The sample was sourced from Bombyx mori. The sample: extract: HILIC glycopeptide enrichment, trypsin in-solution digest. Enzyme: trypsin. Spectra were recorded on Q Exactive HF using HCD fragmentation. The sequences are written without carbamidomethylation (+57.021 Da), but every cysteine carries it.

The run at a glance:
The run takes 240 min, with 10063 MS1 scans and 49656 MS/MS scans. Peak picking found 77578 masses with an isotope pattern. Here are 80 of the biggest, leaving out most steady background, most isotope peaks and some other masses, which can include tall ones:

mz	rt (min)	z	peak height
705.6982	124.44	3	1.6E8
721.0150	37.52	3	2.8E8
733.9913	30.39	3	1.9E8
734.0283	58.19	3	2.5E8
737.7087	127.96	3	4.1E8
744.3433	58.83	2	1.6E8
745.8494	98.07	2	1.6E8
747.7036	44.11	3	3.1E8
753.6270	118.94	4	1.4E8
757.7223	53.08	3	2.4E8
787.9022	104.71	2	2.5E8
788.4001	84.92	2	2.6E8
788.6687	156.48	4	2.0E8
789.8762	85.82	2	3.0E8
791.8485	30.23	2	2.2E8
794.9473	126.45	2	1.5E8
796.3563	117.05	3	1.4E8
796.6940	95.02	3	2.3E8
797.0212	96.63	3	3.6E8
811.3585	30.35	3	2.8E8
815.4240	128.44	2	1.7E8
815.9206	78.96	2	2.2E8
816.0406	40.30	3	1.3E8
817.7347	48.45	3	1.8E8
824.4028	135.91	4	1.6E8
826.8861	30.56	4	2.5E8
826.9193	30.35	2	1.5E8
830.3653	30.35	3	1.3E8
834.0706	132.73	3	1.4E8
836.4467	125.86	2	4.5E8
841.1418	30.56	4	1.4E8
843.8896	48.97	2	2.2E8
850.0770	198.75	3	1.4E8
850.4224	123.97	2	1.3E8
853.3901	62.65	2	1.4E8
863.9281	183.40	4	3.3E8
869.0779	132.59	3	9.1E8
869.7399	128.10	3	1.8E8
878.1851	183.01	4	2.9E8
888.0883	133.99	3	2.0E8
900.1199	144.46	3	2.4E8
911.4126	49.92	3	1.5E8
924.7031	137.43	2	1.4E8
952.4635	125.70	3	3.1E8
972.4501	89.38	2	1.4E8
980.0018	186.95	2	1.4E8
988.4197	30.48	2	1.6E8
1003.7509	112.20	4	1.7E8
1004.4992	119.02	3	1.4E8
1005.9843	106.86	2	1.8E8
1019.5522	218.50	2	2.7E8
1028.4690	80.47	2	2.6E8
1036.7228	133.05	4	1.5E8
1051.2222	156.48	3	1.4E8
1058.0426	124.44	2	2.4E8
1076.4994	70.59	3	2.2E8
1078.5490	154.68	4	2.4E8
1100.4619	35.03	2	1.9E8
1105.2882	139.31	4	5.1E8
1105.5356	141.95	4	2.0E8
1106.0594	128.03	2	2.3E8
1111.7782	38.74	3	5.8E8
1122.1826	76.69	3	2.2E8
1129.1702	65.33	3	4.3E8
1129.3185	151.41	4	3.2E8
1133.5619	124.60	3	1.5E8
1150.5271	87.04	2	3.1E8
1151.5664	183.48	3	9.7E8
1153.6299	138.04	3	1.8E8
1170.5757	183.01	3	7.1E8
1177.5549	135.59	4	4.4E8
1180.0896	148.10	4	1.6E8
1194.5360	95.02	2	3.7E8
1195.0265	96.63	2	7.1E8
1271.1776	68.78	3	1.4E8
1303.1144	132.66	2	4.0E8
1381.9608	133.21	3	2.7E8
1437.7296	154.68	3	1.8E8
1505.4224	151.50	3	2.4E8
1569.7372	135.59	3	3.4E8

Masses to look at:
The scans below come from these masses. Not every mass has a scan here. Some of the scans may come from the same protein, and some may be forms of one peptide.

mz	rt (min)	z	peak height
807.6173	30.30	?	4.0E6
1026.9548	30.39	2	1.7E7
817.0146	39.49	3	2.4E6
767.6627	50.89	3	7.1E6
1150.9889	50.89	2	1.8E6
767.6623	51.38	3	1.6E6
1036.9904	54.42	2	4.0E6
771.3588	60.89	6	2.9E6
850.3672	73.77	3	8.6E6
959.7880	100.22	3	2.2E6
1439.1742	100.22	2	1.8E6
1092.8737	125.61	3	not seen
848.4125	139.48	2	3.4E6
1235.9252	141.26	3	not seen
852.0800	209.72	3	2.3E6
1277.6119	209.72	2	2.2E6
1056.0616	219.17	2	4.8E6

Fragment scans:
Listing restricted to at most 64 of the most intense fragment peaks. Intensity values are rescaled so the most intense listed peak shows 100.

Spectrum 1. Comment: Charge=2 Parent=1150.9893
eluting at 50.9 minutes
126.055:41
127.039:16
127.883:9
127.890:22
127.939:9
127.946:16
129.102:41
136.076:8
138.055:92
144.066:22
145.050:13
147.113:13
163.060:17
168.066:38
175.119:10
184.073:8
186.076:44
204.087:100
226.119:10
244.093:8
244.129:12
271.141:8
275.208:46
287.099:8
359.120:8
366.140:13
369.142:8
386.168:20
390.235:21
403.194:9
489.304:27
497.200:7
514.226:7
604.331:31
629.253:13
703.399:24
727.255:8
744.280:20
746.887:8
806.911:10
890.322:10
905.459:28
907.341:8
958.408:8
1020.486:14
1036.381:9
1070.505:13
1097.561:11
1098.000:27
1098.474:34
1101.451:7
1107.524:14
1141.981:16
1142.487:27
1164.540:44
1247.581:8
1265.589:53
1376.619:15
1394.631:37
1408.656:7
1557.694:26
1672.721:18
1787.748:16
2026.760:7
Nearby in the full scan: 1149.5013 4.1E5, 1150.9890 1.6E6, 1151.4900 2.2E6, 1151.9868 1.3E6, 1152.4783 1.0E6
Rank 1: VGNDQDDYETGSDSDVDVDKK
Reliability: high
Protein: LEM domain-containing protein (101739908, A0A8R2LXJ7)
Fragment ions:
126.055:41 unassigned
127.039:16 unassigned
127.883:9 unassigned
127.890:22 unassigned
127.939:9 unassigned
127.946:16 unassigned
129.102:41 a2
136.076:8 Y immonium
138.055:92 unassigned
144.066:22 unassigned
145.050:13 unassigned
147.113:13 y1
163.060:17 unassigned
168.066:38 unassigned
175.119:10 unassigned
184.073:8 unassigned
186.076:44 unassigned
204.087:100 unassigned
226.119:10 unassigned
244.093:8 internal-DQ
244.129:12 internal-DK
271.141:8 b3
275.208:46 y2
287.099:8 internal-GND
359.120:8 internal-DQD
366.140:13 unassigned
369.142:8 b4-NH3
386.168:20 b4
390.235:21 y3
403.194:9 unassigned
489.304:27 y4
497.200:7 b5-NH3
514.226:7 b5
604.331:31 y5
629.253:13 b6
703.399:24 y6
727.255:8 b7-NH3
744.280:20 b7
746.887:8 unassigned
806.911:10 unassigned
890.322:10 b8-NH3
905.459:28 y8
907.341:8 b8
958.408:8 y17^2
1020.486:14 y9
1036.381:9 b9
1070.505:13 unassigned
1097.561:11 unassigned
1098.000:27 unassigned
1098.474:34 unassigned
1101.451:7 y20^2
1107.524:14 y10
1141.981:16 p-H2O^2
1142.487:27 p-H2O^2 isotope
1164.540:44 y11
1247.581:8 y12-H2O
1265.589:53 y12
1376.619:15 y13-H2O
1394.631:37 y13
1408.656:7 unassigned
1557.694:26 y14
1672.721:18 y15
1787.748:16 y16
2026.760:7 b19

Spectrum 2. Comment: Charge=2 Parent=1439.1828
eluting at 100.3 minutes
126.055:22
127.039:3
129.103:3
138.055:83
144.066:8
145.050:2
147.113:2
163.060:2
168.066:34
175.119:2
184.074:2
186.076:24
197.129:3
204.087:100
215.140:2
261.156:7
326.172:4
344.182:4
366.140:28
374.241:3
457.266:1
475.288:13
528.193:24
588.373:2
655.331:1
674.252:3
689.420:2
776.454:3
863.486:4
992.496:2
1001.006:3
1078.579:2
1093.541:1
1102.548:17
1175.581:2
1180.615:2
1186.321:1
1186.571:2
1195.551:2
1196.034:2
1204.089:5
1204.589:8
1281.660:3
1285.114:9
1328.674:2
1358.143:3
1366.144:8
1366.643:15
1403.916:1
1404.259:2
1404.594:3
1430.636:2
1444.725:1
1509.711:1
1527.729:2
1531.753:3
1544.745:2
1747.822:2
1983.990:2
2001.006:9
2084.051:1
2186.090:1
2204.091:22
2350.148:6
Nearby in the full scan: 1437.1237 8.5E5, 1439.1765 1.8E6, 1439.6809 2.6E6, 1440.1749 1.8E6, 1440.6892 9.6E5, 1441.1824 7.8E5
Rank 1: LTELSESYTNSSTITLNK plus an N-glycan near 876 Da; its composition is open
Reliability: fairly high
Protein: Uncharacterized protein (A0A8R1WKH8)
Fragment ions:
126.055:22 unassigned
127.039:3 unassigned
129.103:3 y1-H2O
138.055:83 HexNAc fragment oxonium
144.066:8 HexNAc fragment oxonium
145.050:2 unassigned
147.113:2 y1
163.060:2 unassigned
168.066:34 HexNAc-2H2O oxonium
175.119:2 unassigned
184.074:2 unassigned
186.076:24 HexNAc-H2O oxonium
197.129:3 b2-H2O
204.087:100 HexNAc oxonium
215.140:2 b2
261.156:7 y2
326.172:4 b3-H2O
344.182:4 b3
366.140:28 HexHexNAc oxonium
374.241:3 y3
457.266:1 b4
475.288:13 y4
528.193:24 Hex2HexNAc oxonium
588.373:2 y5
655.331:1 b6-H2O
674.252:3 unassigned
689.420:2 y6
776.454:3 y7
863.486:4 y8
992.496:2 unassigned
1001.006:3 Y0^2
1078.579:2 y10
1093.541:1 unassigned
1102.548:17 Y1^2
1175.581:2 Y1+Fuc^2
1180.615:2 unassigned
1186.321:1 unassigned
1186.571:2 unassigned
1195.551:2 unassigned
1196.034:2 unassigned
1204.089:5 Y2^2
1204.589:8 Y2^2 isotope
1281.660:3 unassigned
1285.114:9 Y3^2
1328.674:2 y12
1358.143:3 unassigned
1366.144:8 Y4^2
1366.643:15 Y4^2 isotope
1403.916:1 unassigned
1404.259:2 unassigned
1404.594:3 unassigned
1430.636:2 unassigned
1444.725:1 unassigned
1509.711:1 b14-NH3
1527.729:2 y14-NH3
1531.753:3 unassigned
1544.745:2 y14
1747.822:2 unassigned
1983.990:2 unassigned
2001.006:9 Y0
2084.051:1 unassigned
2186.090:1 unassigned
2204.091:22 Y1
2350.148:6 Y1+Fuc

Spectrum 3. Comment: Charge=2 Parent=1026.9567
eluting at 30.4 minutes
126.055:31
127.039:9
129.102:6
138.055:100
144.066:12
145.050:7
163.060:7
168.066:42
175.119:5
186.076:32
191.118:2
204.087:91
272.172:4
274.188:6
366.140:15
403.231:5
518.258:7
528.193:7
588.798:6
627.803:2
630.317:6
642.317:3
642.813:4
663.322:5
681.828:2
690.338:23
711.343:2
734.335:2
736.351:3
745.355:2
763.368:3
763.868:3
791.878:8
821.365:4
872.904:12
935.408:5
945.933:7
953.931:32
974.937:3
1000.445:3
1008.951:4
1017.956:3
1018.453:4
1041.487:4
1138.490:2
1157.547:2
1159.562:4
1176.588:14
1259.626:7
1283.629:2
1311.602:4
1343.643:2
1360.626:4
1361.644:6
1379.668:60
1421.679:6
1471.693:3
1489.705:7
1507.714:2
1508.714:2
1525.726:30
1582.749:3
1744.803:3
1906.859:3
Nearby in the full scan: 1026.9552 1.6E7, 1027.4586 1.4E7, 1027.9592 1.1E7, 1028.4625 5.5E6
Rank 1: unassigned

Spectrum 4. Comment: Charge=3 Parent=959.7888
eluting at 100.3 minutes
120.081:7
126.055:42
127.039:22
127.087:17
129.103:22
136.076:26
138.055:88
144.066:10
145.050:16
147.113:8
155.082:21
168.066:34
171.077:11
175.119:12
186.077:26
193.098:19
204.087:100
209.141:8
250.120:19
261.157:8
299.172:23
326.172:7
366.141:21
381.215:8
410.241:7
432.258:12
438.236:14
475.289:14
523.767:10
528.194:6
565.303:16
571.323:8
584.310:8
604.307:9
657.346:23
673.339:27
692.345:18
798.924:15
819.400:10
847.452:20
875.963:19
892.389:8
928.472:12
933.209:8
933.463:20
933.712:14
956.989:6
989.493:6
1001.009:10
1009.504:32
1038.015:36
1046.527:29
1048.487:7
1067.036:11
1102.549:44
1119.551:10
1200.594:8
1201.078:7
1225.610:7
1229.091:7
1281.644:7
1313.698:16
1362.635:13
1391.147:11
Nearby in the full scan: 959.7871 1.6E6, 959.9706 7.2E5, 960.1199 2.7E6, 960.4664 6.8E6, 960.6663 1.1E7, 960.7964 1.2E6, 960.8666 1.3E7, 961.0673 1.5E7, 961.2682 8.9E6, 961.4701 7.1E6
Rank 1: LTELSESYTNSSTITLNK, glycosylated (about 876 Da of glycan, composition uncertain)
Reliability: fairly high
Protein: Uncharacterized protein (A0A8R1WKH8)
Fragment ions:
120.081:7 unassigned
126.055:42 unassigned
127.039:22 unassigned
127.087:17 unassigned
129.103:22 y1-H2O
136.076:26 Y immonium
138.055:88 HexNAc fragment oxonium
144.066:10 HexNAc fragment oxonium
145.050:16 unassigned
147.113:8 y1
155.082:21 unassigned
168.066:34 HexNAc-2H2O oxonium
171.077:11 unassigned
175.119:12 unassigned
186.077:26 HexNAc-H2O oxonium
193.098:19 unassigned
204.087:100 HexNAc oxonium
209.141:8 unassigned
250.120:19 unassigned
261.157:8 y2
299.172:23 unassigned
326.172:7 b3-H2O
366.141:21 HexHexNAc oxonium
381.215:8 unassigned
410.241:7 unassigned
432.258:12 unassigned
438.236:14 unassigned
475.289:14 y4
523.767:10 unassigned
528.194:6 Hex2HexNAc oxonium
565.303:16 unassigned
571.323:8 unassigned
584.310:8 unassigned
604.307:9 unassigned
657.346:23 unassigned
673.339:27 b6
692.345:18 unassigned
798.924:15 unassigned
819.400:10 unassigned
847.452:20 unassigned
875.963:19 unassigned
892.389:8 unassigned
928.472:12 unassigned
933.209:8 unassigned
933.463:20 unassigned
933.712:14 unassigned
956.989:6 unassigned
989.493:6 unassigned
1001.009:10 Y0^2
1009.504:32 unassigned
1038.015:36 unassigned
1046.527:29 unassigned
1048.487:7 unassigned
1067.036:11 unassigned
1102.549:44 Y1^2
1119.551:10 unassigned
1200.594:8 unassigned
1201.078:7 unassigned
1225.610:7 unassigned
1229.091:7 unassigned
1281.644:7 unassigned
1313.698:16 unassigned
1362.635:13 unassigned
1391.147:11 unassigned

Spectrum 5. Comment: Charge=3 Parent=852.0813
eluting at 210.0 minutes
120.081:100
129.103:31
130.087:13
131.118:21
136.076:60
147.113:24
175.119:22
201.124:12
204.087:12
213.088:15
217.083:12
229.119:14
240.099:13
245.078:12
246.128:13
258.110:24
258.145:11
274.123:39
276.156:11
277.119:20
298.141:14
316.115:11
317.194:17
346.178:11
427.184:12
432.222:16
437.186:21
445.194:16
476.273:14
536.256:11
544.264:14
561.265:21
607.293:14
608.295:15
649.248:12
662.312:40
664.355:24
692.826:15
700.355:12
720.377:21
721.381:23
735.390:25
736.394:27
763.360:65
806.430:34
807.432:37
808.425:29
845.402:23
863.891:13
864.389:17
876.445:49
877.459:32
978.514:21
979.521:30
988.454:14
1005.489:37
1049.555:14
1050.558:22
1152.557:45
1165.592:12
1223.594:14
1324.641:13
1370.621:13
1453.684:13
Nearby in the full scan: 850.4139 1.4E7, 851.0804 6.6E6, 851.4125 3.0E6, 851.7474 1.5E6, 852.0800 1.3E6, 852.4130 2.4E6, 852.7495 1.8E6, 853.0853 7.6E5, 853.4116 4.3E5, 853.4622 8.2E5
Rank 1: ESVEVGVQCIETAFELTTEDAAR
Reliability: high
Protein: SGTA homodimerisation domain-containing protein (A0A8R2DLT3)
Fragment ions:
120.081:100 F immonium
129.103:31 unassigned
130.087:13 unassigned
131.118:21 unassigned
136.076:60 unassigned
147.113:24 unassigned
175.119:22 y1
201.124:12 unassigned
204.087:12 unassigned
213.088:15 unassigned
217.083:12 b2
229.119:14 unassigned
240.099:13 unassigned
245.078:12 unassigned
246.128:13 unassigned
258.110:24 internal-DAA
258.145:11 unassigned
274.123:39 unassigned
276.156:11 unassigned
277.119:20 unassigned
298.141:14 b3-H2O
316.115:11 internal-EDA
317.194:17 y3
346.178:11 unassigned
427.184:12 b4-H2O
432.222:16 y4
437.186:21 unassigned
445.194:16 b4
476.273:14 unassigned
536.256:11 unassigned
544.264:14 b5
561.265:21 y5
607.293:14 unassigned
608.295:15 unassigned
649.248:12 unassigned
662.312:40 y6
664.355:24 unassigned
692.826:15 unassigned
700.355:12 b7
720.377:21 unassigned
721.381:23 unassigned
735.390:25 unassigned
736.394:27 unassigned
763.360:65 y7
806.430:34 unassigned
807.432:37 unassigned
808.425:29 unassigned
845.402:23 unassigned
863.891:13 unassigned
864.389:17 unassigned
876.445:49 y8
877.459:32 unassigned
978.514:21 unassigned
979.521:30 unassigned
988.454:14 unassigned
1005.489:37 y9
1049.555:14 unassigned
1050.558:22 unassigned
1152.557:45 y10
1165.592:12 unassigned
1223.594:14 y11
1324.641:13 y12
1370.621:13 unassigned
1453.684:13 y13

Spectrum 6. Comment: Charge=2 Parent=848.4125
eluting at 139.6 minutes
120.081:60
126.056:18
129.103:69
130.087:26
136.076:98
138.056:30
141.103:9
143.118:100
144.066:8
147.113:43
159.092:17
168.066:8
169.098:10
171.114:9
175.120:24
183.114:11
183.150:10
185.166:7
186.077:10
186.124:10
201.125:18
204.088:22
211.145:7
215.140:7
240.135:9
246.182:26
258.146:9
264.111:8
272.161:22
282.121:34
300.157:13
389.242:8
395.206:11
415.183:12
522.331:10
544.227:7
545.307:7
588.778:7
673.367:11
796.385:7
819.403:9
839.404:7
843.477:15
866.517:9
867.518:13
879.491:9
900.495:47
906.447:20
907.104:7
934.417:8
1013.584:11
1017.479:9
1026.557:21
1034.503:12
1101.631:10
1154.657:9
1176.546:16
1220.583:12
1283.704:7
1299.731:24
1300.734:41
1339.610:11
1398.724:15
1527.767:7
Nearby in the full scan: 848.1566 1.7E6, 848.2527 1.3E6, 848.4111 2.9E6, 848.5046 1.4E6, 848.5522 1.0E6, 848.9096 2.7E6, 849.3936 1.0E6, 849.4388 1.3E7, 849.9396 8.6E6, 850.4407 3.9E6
Rank 1: IGFGTWQSSDEVLEK
Reliability: high
Protein: NADP-dependent oxidoreductase domain-containing protein (A0A8R2AHP3)
Fragment ions:
120.081:60 F immonium
126.056:18 unassigned
129.103:69 y1-H2O
130.087:26 y1-NH3
136.076:98 unassigned
138.056:30 unassigned
141.103:9 unassigned
143.118:100 a2
144.066:8 unassigned
147.113:43 y1
159.092:17 W immonium
168.066:8 unassigned
169.098:10 unassigned
171.114:9 b2
175.120:24 unassigned
183.114:11 unassigned
183.150:10 unassigned
185.166:7 unassigned
186.077:10 unassigned
186.124:10 unassigned
201.125:18 unassigned
204.088:22 unassigned
211.145:7 unassigned
215.140:7 unassigned
240.135:9 unassigned
246.182:26 unassigned
258.146:9 y2-H2O
264.111:8 unassigned
272.161:22 unassigned
282.121:34 unassigned
300.157:13 unassigned
389.242:8 y3
395.206:11 unassigned
415.183:12 unassigned
522.331:10 unassigned
544.227:7 unassigned
545.307:7 unassigned
588.778:7 unassigned
673.367:11 unassigned
796.385:7 unassigned
819.403:9 unassigned
839.404:7 unassigned
843.477:15 unassigned
866.517:9 unassigned
867.518:13 unassigned
879.491:9 unassigned
900.495:47 unassigned
906.447:20 y8
907.104:7 unassigned
934.417:8 unassigned
1013.584:11 unassigned
1017.479:9 y9-NH3
1026.557:21 unassigned
1034.503:12 y9
1101.631:10 unassigned
1154.657:9 unassigned
1176.546:16 unassigned
1220.583:12 y10
1283.704:7 unassigned
1299.731:24 unassigned
1300.734:41 unassigned
1339.610:11 unassigned
1398.724:15 unassigned
1527.767:7 unassigned

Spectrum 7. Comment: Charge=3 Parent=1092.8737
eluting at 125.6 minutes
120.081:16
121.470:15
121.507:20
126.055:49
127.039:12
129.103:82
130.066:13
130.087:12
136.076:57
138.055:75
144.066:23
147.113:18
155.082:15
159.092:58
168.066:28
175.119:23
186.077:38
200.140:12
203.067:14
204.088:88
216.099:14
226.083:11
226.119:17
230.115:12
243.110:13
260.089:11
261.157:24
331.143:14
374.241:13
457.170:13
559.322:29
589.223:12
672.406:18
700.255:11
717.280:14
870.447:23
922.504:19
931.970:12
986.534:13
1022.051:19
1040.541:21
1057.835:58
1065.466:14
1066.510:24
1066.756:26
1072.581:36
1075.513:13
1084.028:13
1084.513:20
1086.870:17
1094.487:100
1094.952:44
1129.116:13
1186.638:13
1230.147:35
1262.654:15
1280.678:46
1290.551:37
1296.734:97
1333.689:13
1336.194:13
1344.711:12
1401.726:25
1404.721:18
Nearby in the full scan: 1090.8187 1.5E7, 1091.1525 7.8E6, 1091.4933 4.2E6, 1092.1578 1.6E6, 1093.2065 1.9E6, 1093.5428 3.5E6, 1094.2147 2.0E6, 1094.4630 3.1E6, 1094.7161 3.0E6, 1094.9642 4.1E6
Rank 1: SDGSQNQTSDITAQSSSSAKPGGLSNVLGQLNK
Reliability: high
Protein: Nucleolar GTP-binding protein 2 (101746403, A0A8R2GCD4)
Fragment ions:
120.081:16 unassigned
121.470:15 unassigned
121.507:20 unassigned
126.055:49 unassigned
127.039:12 unassigned
129.103:82 y1-H2O
130.066:13 unassigned
130.087:12 y1-NH3
136.076:57 unassigned
138.055:75 unassigned
144.066:23 unassigned
147.113:18 y1
155.082:15 unassigned
159.092:58 unassigned
168.066:28 unassigned
175.119:23 unassigned
186.077:38 unassigned
200.140:12 unassigned
203.067:14 b2
204.088:88 unassigned
216.099:14 unassigned
226.083:11 unassigned
226.119:17 unassigned
230.115:12 unassigned
243.110:13 unassigned
260.089:11 b3
261.157:24 y2
331.143:14 unassigned
374.241:13 y3
457.170:13 b5-H2O
559.322:29 y5
589.223:12 b6
672.406:18 y6
700.255:11 b7-NH3
717.280:14 b7
870.447:23 unassigned
922.504:19 y19^2
931.970:12 unassigned
986.534:13 y20^2
1022.051:19 y21^2
1040.541:21 unassigned
1057.835:58 unassigned
1065.466:14 unassigned
1066.510:24 unassigned
1066.756:26 unassigned
1072.581:36 y22^2
1075.513:13 unassigned
1084.028:13 unassigned
1084.513:20 unassigned
1086.870:17 p-H2O^3
1094.487:100 unassigned
1094.952:44 unassigned
1129.116:13 y23^2
1186.638:13 y24^2
1230.147:35 y25^2
1262.654:15 unassigned
1280.678:46 y26^2
1290.551:37 unassigned
1296.734:97 y13
1333.689:13 unassigned
1336.194:13 y27-NH3^2
1344.711:12 y27^2
1401.726:25 y28^2
1404.721:18 unassigned

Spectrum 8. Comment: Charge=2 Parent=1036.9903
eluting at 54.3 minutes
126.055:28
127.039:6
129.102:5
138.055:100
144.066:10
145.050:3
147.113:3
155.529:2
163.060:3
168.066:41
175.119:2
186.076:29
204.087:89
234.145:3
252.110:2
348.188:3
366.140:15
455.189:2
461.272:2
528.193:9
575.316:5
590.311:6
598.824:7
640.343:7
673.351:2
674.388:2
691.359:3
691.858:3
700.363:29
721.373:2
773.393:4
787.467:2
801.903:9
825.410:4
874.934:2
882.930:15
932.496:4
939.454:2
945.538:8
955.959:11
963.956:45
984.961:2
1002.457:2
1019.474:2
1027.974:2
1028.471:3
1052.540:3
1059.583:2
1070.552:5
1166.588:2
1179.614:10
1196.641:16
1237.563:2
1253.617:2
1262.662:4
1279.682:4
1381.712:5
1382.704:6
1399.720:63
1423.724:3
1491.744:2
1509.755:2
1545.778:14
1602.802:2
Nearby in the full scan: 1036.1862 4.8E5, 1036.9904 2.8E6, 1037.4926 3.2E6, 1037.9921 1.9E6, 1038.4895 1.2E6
Rank 1: HN(+876.32)GTLVNLNSK
Reliability: fairly high
Protein: Uncharacterized protein (A0A8R1WKH8)
Fragment ions:
126.055:28 unassigned
127.039:6 unassigned
129.102:5 y1-H2O
138.055:100 HexNAc fragment oxonium
144.066:10 HexNAc fragment oxonium
145.050:3 unassigned
147.113:3 y1
155.529:2 unassigned
163.060:3 unassigned
168.066:41 HexNAc-2H2O oxonium
175.119:2 unassigned
186.076:29 HexNAc-H2O oxonium
204.087:89 HexNAc oxonium
234.145:3 y2
252.110:2 b2
348.188:3 y3
366.140:15 HexHexNAc oxonium
455.189:2 unassigned
461.272:2 y4
528.193:9 Hex2HexNAc oxonium
575.316:5 y5
590.311:6 unassigned
598.824:7 Y0^2
640.343:7 unassigned
673.351:2 unassigned
674.388:2 y6
691.359:3 unassigned
691.858:3 unassigned
700.363:29 Y1^2
721.373:2 unassigned
773.393:4 Y1+Fuc^2
787.467:2 y7
801.903:9 Y2^2
825.410:4 unassigned
874.934:2 Y2+Fuc^2
882.930:15 Y3^2
932.496:4 unassigned
939.454:2 unassigned
945.538:8 y9
955.959:11 unassigned
963.956:45 Y4^2
984.961:2 unassigned
1002.457:2 unassigned
1019.474:2 unassigned
1027.974:2 unassigned
1028.471:3 unassigned
1052.540:3 unassigned
1059.583:2 y10
1070.552:5 unassigned
1166.588:2 unassigned
1179.614:10 unassigned
1196.641:16 Y0
1237.563:2 unassigned
1253.617:2 unassigned
1262.662:4 unassigned
1279.682:4 unassigned
1381.712:5 unassigned
1382.704:6 unassigned
1399.720:63 Y1
1423.724:3 unassigned
1491.744:2 unassigned
1509.755:2 unassigned
1545.778:14 Y1+Fuc
1602.802:2 Y2

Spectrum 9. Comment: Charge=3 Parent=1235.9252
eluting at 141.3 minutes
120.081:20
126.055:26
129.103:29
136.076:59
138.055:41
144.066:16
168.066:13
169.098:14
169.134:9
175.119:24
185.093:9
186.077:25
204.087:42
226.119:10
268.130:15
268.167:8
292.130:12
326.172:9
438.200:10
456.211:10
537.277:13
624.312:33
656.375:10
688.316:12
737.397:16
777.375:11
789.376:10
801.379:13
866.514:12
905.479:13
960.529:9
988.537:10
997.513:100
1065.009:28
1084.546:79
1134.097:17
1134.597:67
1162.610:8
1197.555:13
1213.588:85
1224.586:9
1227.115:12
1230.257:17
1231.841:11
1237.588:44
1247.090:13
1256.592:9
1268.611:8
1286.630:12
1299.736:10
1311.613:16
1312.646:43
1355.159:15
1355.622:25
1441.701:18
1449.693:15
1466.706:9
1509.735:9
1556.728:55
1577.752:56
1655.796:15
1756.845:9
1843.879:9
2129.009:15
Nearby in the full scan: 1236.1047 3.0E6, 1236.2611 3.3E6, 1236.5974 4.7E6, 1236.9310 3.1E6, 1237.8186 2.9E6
Rank 1: FSSSTYKPVTSTYQPSTSTVDEVESPYLSNFTR
Reliability: high
Protein: LEM domain-containing protein (101739908, A0A8R2LXJ7)
Fragment ions:
120.081:20 F immonium
126.055:26 unassigned
129.103:29 unassigned
136.076:59 Y immonium
138.055:41 unassigned
144.066:16 unassigned
168.066:13 unassigned
169.098:14 unassigned
169.134:9 unassigned
175.119:24 y1
185.093:9 internal-PS
186.077:25 unassigned
204.087:42 unassigned
226.119:10 internal-QP
268.130:15 unassigned
268.167:8 unassigned
292.130:12 internal-YQ
326.172:9 unassigned
438.200:10 unassigned
456.211:10 unassigned
537.277:13 y4
624.312:33 y5
656.375:10 unassigned
688.316:12 unassigned
737.397:16 y6
777.375:11 unassigned
789.376:10 b14^2
801.379:13 b7
866.514:12 unassigned
905.479:13 unassigned
960.529:9 unassigned
988.537:10 unassigned
997.513:100 unassigned
1065.009:28 y19^2
1084.546:79 y9
1134.097:17 unassigned
1134.597:67 unassigned
1162.610:8 unassigned
1197.555:13 b22^2
1213.588:85 y10
1224.586:9 unassigned
1227.115:12 unassigned
1230.257:17 p-NH3^3
1231.841:11 unassigned
1237.588:44 unassigned
1247.090:13 b23^2
1256.592:9 unassigned
1268.611:8 b12-H2O
1286.630:12 b12
1299.736:10 unassigned
1311.613:16 b24^2
1312.646:43 y11
1355.159:15 unassigned
1355.622:25 unassigned
1441.701:18 y12
1449.693:15 b13
1466.706:9 unassigned
1509.735:9 unassigned
1556.728:55 y13
1577.752:56 b14
1655.796:15 y14
1756.845:9 y15
1843.879:9 y16
2129.009:15 y19

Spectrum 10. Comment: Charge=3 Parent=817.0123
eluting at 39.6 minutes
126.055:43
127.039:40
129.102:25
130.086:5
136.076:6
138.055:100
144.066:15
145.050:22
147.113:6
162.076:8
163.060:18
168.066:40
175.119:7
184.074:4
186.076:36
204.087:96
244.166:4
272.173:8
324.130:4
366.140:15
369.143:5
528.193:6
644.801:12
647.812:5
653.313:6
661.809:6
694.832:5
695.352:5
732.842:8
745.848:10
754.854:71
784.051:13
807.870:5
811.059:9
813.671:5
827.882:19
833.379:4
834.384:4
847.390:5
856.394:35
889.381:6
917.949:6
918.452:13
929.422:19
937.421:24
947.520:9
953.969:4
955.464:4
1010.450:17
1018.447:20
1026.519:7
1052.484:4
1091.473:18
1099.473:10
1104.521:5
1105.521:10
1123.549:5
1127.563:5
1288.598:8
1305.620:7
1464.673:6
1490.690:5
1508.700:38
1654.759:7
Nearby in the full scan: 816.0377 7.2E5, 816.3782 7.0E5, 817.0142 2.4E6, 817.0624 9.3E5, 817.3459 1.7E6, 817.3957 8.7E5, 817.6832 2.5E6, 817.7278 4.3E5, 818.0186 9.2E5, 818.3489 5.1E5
Rank 1: not identified

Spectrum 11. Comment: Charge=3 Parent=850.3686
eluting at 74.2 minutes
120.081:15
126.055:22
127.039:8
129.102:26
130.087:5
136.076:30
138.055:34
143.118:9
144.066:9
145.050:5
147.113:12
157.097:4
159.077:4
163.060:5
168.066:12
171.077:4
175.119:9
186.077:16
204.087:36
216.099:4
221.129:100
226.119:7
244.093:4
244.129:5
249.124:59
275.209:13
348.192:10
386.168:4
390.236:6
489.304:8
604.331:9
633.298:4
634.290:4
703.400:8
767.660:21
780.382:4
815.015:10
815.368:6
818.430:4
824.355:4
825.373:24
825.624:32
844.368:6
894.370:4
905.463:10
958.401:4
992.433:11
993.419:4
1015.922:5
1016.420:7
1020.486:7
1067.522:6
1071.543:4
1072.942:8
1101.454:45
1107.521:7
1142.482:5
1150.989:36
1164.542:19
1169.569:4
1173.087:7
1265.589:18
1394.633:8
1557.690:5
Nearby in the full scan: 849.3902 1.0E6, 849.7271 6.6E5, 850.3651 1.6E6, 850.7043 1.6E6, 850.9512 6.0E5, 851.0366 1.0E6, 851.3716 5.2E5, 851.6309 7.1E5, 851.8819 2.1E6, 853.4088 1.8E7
Compared with scan 1, the neutral mass is about 248.12 Da heavier. Shared peaks include that scan's y9, y10, y11, y12, y13, y14, y17^2 and y20^2. Moved by the same mass: that scan's b4 to 634.290 (b6 here).
Rank 1: TFVGNDQDDYETGSDSDVDVDKK
Reliability: high
Protein: LEM domain-containing protein (101739908, A0A8R2LXJ7)
Fragment ions:
120.081:15 F immonium
126.055:22 unassigned
127.039:8 unassigned
129.102:26 y1-H2O
130.087:5 y1-NH3
136.076:30 Y immonium
138.055:34 unassigned
143.118:9 unassigned
144.066:9 unassigned
145.050:5 unassigned
147.113:12 y1
157.097:4 internal-VG
159.077:4 internal-TG
163.060:5 unassigned
168.066:12 unassigned
171.077:4 unassigned
175.119:9 unassigned
186.077:16 unassigned
204.087:36 unassigned
216.099:4 internal-DQ-CO
221.129:100 a2
226.119:7 unassigned
244.093:4 internal-DQ
244.129:5 internal-DK
249.124:59 b2
275.209:13 y2
348.192:10 b3
386.168:4 internal-VGND
390.236:6 y3
489.304:8 y4
604.331:9 y5
633.298:4 y12^2
634.290:4 b6
703.400:8 y6
767.660:21 y21^3
780.382:4 unassigned
815.015:10 unassigned
815.368:6 unassigned
818.430:4 y7
824.355:4 unassigned
825.373:24 unassigned
825.624:32 unassigned
844.368:6 p-H2O^3
894.370:4 y16^2
905.463:10 y8
958.401:4 y17^2
992.433:11 unassigned
993.419:4 unassigned
1015.922:5 y18^2
1016.420:7 y18^2 isotope
1020.486:7 y9
1067.522:6 unassigned
1071.543:4 unassigned
1072.942:8 y19^2
1101.454:45 y20^2
1107.521:7 y10
1142.482:5 y21-NH3^2
1150.989:36 y21^2
1164.542:19 y11
1169.569:4 unassigned
1173.087:7 unassigned
1265.589:18 y12
1394.633:8 y13
1557.690:5 y14

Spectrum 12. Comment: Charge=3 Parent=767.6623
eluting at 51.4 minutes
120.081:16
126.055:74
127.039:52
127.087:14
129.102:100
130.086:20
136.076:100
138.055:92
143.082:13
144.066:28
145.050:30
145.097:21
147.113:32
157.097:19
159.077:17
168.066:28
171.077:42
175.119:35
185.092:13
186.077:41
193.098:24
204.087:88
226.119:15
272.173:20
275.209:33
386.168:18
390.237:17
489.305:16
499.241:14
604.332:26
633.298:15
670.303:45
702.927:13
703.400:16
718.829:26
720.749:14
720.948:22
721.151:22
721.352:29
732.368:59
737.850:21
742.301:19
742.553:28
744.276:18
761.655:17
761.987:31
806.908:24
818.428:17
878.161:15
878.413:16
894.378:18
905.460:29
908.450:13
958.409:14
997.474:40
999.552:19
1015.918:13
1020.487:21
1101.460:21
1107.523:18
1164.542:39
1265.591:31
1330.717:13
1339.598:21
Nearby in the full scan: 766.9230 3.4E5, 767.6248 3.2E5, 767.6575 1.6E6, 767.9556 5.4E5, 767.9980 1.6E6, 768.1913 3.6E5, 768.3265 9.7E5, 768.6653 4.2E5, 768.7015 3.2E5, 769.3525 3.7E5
The same neutral mass as scan 1, at another charge and at about the same time. Shared peaks include scan 1's y6, y8, y9, y10, y11, y12, y17^2 and y20^2.
Rank 1: VGNDQDDYETGSDSDVDVDKK
Reliability: high
Protein: LEM domain-containing protein (101739908, A0A8R2LXJ7)
Fragment ions:
120.081:16 unassigned
126.055:74 unassigned
127.039:52 unassigned
127.087:14 unassigned
129.102:100 a2
130.086:20 y1-NH3
136.076:100 Y immonium
138.055:92 unassigned
143.082:13 unassigned
144.066:28 unassigned
145.050:30 unassigned
145.097:21 unassigned
147.113:32 y1
157.097:19 b2
159.077:17 unassigned
168.066:28 unassigned
171.077:42 unassigned
175.119:35 unassigned
185.092:13 unassigned
186.077:41 unassigned
193.098:24 unassigned
204.087:88 unassigned
226.119:15 unassigned
272.173:20 unassigned
275.209:33 y2
386.168:18 b4
390.237:17 y3
489.305:16 y4
499.241:14 unassigned
604.332:26 y5
633.298:15 y12^2
670.303:45 unassigned
702.927:13 unassigned
703.400:16 y6
718.829:26 unassigned
720.749:14 unassigned
720.948:22 unassigned
721.151:22 unassigned
721.352:29 unassigned
732.368:59 unassigned
737.850:21 unassigned
742.301:19 unassigned
742.553:28 unassigned
744.276:18 b7
761.655:17 p-H2O^3
761.987:31 p-NH3^3
806.908:24 unassigned
818.428:17 y7
878.161:15 unassigned
878.413:16 unassigned
894.378:18 y16^2
905.460:29 y8
908.450:13 unassigned
958.409:14 y17^2
997.474:40 unassigned
999.552:19 unassigned
1015.918:13 y18^2
1020.487:21 y9
1101.460:21 y20^2
1107.523:18 y10
1164.542:39 y11
1265.591:31 y12
1330.717:13 unassigned
1339.598:21 unassigned

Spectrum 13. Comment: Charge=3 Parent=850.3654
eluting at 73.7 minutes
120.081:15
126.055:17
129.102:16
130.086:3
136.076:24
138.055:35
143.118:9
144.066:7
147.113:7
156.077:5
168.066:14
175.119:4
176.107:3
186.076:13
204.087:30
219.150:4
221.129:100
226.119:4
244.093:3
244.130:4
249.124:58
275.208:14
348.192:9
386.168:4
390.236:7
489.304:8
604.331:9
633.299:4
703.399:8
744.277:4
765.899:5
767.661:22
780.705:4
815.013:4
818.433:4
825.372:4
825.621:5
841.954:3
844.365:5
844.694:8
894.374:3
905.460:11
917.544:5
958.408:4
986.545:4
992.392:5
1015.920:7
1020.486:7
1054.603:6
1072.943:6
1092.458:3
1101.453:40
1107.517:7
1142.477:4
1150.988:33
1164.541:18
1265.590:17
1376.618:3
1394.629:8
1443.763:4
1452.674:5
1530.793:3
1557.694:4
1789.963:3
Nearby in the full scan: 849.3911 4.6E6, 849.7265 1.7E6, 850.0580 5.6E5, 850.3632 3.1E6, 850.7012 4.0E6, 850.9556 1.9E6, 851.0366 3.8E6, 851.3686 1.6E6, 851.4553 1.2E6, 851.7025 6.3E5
The same precursor as scan 11. Recurring here: that scan's y14, y16^2, y17^2, y18^2, y19^2, y20^2, y21^2 and y21^3.
Rank 1: TFVGNDQDDYETGSDSDVDVDKK
Reliability: high
Protein: LEM domain-containing protein (101739908, A0A8R2LXJ7)
Fragment ions:
120.081:15 F immonium
126.055:17 unassigned
129.102:16 y1-H2O
130.086:3 y1-NH3
136.076:24 Y immonium
138.055:35 unassigned
143.118:9 unassigned
144.066:7 unassigned
147.113:7 y1
156.077:5 unassigned
168.066:14 unassigned
175.119:4 unassigned
176.107:3 unassigned
186.076:13 unassigned
204.087:30 unassigned
219.150:4 unassigned
221.129:100 a2
226.119:4 unassigned
244.093:3 internal-DQ
244.130:4 internal-DK
249.124:58 b2
275.208:14 y2
348.192:9 b3
386.168:4 internal-VGND
390.236:7 y3
489.304:8 y4
604.331:9 y5
633.299:4 y12^2
703.399:8 y6
744.277:4 unassigned
765.899:5 unassigned
767.661:22 y21^3
780.705:4 unassigned
815.013:4 unassigned
818.433:4 y7
825.372:4 unassigned
825.621:5 unassigned
841.954:3 unassigned
844.365:5 p-H2O^3
844.694:8 p-NH3^3
894.374:3 y16^2
905.460:11 y8
917.544:5 unassigned
958.408:4 y17^2
986.545:4 unassigned
992.392:5 b9
1015.920:7 y18^2
1020.486:7 y9
1054.603:6 unassigned
1072.943:6 y19^2
1092.458:3 y20-H2O^2
1101.453:40 y20^2
1107.517:7 y10
1142.477:4 y21-NH3^2
1150.988:33 y21^2
1164.541:18 y11
1265.590:17 y12
1376.618:3 y13-H2O
1394.629:8 y13
1443.763:4 unassigned
1452.674:5 unassigned
1530.793:3 unassigned
1557.694:4 y14
1789.963:3 unassigned

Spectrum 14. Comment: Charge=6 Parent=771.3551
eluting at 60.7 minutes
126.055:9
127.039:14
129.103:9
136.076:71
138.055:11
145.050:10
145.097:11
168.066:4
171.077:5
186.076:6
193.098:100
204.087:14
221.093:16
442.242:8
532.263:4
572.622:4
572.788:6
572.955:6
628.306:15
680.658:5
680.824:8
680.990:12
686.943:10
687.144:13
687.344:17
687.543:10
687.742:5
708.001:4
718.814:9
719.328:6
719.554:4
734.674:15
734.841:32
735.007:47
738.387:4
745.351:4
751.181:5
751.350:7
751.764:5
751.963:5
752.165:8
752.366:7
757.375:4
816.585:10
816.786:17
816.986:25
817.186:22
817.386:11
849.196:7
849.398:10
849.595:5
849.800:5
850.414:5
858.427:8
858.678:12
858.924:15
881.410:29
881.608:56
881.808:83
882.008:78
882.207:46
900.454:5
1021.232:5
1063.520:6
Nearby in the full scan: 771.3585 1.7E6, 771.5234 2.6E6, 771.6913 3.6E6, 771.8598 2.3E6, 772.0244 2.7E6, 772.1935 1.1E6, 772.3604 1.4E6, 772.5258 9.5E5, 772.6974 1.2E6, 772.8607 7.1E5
Rank 1: unassigned

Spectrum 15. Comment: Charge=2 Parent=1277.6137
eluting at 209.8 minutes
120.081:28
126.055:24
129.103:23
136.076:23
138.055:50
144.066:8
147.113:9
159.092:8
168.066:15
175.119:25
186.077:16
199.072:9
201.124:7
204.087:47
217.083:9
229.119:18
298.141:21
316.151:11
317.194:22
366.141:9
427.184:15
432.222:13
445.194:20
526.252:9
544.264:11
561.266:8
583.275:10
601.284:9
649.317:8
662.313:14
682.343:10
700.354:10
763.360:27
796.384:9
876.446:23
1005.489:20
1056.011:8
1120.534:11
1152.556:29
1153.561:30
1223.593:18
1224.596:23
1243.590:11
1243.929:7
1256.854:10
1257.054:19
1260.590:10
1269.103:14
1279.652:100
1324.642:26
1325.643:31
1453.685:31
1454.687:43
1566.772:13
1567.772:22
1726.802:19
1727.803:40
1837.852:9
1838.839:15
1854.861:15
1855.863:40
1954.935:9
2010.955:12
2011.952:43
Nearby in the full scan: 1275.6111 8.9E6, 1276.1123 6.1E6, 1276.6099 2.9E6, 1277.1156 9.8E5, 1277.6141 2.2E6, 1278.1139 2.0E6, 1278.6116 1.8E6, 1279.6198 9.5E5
The same neutral mass as scan 5, in a different charge state and at about the same time. Shared peaks include that scan's y6, y7, y8, y9, y10, y11, y12 and y13.
Rank 1: ESVEVGVQCIETAFELTTEDAAR
Reliability: high
Protein: SGTA homodimerisation domain-containing protein (A0A8R2DLT3)
Fragment ions:
120.081:28 F immonium
126.055:24 unassigned
129.103:23 unassigned
136.076:23 unassigned
138.055:50 unassigned
144.066:8 unassigned
147.113:9 unassigned
159.092:8 unassigned
168.066:15 unassigned
175.119:25 y1
186.077:16 unassigned
199.072:9 b2-H2O
201.124:7 internal-VE-CO
204.087:47 unassigned
217.083:9 b2
229.119:18 internal-VE
298.141:21 b3-H2O
316.151:11 b3
317.194:22 y3
366.141:9 unassigned
427.184:15 b4-H2O
432.222:13 y4
445.194:20 b4
526.252:9 b5-H2O
544.264:11 b5
561.266:8 y5
583.275:10 b6-H2O
601.284:9 b6
649.317:8 unassigned
662.313:14 y6
682.343:10 b7-H2O
700.354:10 b7
763.360:27 y7
796.384:9 unassigned
876.446:23 y8
1005.489:20 y9
1056.011:8 unassigned
1120.534:11 unassigned
1152.556:29 y10
1153.561:30 y10 isotope
1223.593:18 y11
1224.596:23 y11 isotope
1243.590:11 unassigned
1243.929:7 unassigned
1256.854:10 unassigned
1257.054:19 unassigned
1260.590:10 unassigned
1269.103:14 p-NH3^2
1279.652:100 unassigned
1324.642:26 y12
1325.643:31 y12 isotope
1453.685:31 y13
1454.687:43 y13 isotope
1566.772:13 y14
1567.772:22 y14 isotope
1726.802:19 y15
1727.803:40 unassigned
1837.852:9 unassigned
1838.839:15 unassigned
1854.861:15 y16
1855.863:40 unassigned
1954.935:9 unassigned
2010.955:12 y18
2011.952:43 unassigned

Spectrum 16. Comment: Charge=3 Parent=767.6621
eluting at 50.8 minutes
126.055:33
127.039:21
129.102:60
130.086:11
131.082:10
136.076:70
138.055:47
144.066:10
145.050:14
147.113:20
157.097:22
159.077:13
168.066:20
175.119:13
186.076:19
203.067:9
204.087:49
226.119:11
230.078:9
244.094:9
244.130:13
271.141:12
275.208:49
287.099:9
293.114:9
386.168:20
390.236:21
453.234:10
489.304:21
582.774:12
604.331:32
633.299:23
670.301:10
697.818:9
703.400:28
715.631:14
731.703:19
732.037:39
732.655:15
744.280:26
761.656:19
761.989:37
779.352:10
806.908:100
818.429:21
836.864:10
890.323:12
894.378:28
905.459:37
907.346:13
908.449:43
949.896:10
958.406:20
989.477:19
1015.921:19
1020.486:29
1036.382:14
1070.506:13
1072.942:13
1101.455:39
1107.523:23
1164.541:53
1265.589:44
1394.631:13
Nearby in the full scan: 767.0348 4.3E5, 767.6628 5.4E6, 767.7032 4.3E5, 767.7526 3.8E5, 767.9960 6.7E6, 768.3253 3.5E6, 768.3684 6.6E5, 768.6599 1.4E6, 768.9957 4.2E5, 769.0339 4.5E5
The same neutral mass as scan 1, at another charge and at about the same time. The peaks in common include that scan's y8, y9, y10, y11, y12, y13, y17^2 and y20^2.
Rank 1: VGNDQDDYETGSDSDVDVDKK
Reliability: high
Protein: LEM domain-containing protein (101739908, A0A8R2LXJ7)
Fragment ions:
126.055:33 unassigned
127.039:21 unassigned
129.102:60 a2
130.086:11 y1-NH3
131.082:10 internal-TG-CO
136.076:70 Y immonium
138.055:47 unassigned
144.066:10 unassigned
145.050:14 unassigned
147.113:20 y1
157.097:22 b2
159.077:13 internal-TG
168.066:20 unassigned
175.119:13 unassigned
186.076:19 unassigned
203.067:9 internal-SD
204.087:49 unassigned
226.119:11 unassigned
230.078:9 internal-ND
244.094:9 internal-DQ
244.130:13 internal-DK
271.141:12 b3
275.208:49 y2
287.099:9 internal-GND
293.114:9 internal-YE
386.168:20 b4
390.236:21 y3
453.234:10 y8^2
489.304:21 y4
582.774:12 y11^2
604.331:32 y5
633.299:23 y12^2
670.301:10 unassigned
697.818:9 y13^2
703.400:28 y6
715.631:14 y19^3
731.703:19 unassigned
732.037:39 unassigned
732.655:15 unassigned
744.280:26 b7
761.656:19 p-H2O^3
761.989:37 p-NH3^3
779.352:10 y14^2
806.908:100 unassigned
818.429:21 y7
836.864:10 y15^2
890.323:12 b8-NH3
894.378:28 y16^2
905.459:37 y8
907.346:13 b8
908.449:43 unassigned
949.896:10 y17-NH3^2
958.406:20 y17^2
989.477:19 unassigned
1015.921:19 y18^2
1020.486:29 y9
1036.382:14 b9
1070.506:13 unassigned
1072.942:13 y19^2
1101.455:39 y20^2
1107.523:23 y10
1164.541:53 y11
1265.589:44 y12
1394.631:13 y13

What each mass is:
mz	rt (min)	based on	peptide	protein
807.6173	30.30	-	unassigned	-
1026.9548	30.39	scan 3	unassigned	-
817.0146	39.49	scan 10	unassigned	-
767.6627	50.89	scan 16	VGNDQDDYETGSDSDVDVDKK	LEM domain-containing protein (A0A8R2LXJ7)
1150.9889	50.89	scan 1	VGNDQDDYETGSDSDVDVDKK	LEM domain-containing protein (A0A8R2LXJ7)
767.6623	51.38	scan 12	VGNDQDDYETGSDSDVDVDKK	LEM domain-containing protein (A0A8R2LXJ7)
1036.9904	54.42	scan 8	HN(+876.32)GTLVNLNSK	Uncharacterized protein (A0A8R1WKH8)
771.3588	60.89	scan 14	unassigned	-
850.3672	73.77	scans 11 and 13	TFVGNDQDDYETGSDSDVDVDKK	LEM domain-containing protein (A0A8R2LXJ7)
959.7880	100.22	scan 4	LTELSESYTNSSTITLNK plus an N-glycan near 876 Da; its composition is open	Uncharacterized protein (A0A8R1WKH8)
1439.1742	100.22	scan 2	LTELSESYTNSSTITLNK with an N-glycan of about 876 Da, composition not settled	Uncharacterized protein (A0A8R1WKH8)
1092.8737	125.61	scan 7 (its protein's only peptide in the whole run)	SDGSQNQTSDITAQSSSSAKPGGLSNVLGQLNK	Nucleolar GTP-binding protein 2 (A0A8R2GCD4) (rests on one peptide)
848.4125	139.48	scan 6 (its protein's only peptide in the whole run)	IGFGTWQSSDEVLEK	NADP-dependent oxidoreductase domain-containing protein (A0A8R2AHP3) (rests on one peptide)
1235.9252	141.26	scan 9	FSSSTYKPVTSTYQPSTSTVDEVESPYLSNFTR	LEM domain-containing protein (A0A8R2LXJ7)
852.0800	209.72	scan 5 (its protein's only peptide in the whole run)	ESVEVGVQCIETAFELTTEDAAR	SGTA homodimerisation domain-containing protein (A0A8R2DLT3) (rests on one peptide)
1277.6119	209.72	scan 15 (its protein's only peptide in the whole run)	ESVEVGVQCIETAFELTTEDAAR	SGTA homodimerisation domain-containing protein (A0A8R2DLT3) (rests on one peptide)
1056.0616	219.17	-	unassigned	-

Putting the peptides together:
- Scans 1, 9, 11, 12, 13 and 16: 3 peptides of LEM domain-containing protein (101739908, A0A8R2LXJ7). These scans cover residues 145-167 and 246-278 of its 775 residues.
- Scans 2, 4 and 8: 2 peptides of Uncharacterized protein (A0A8R1WKH8). These scans cover residues 419-429 and 458-475 of its 549 residues.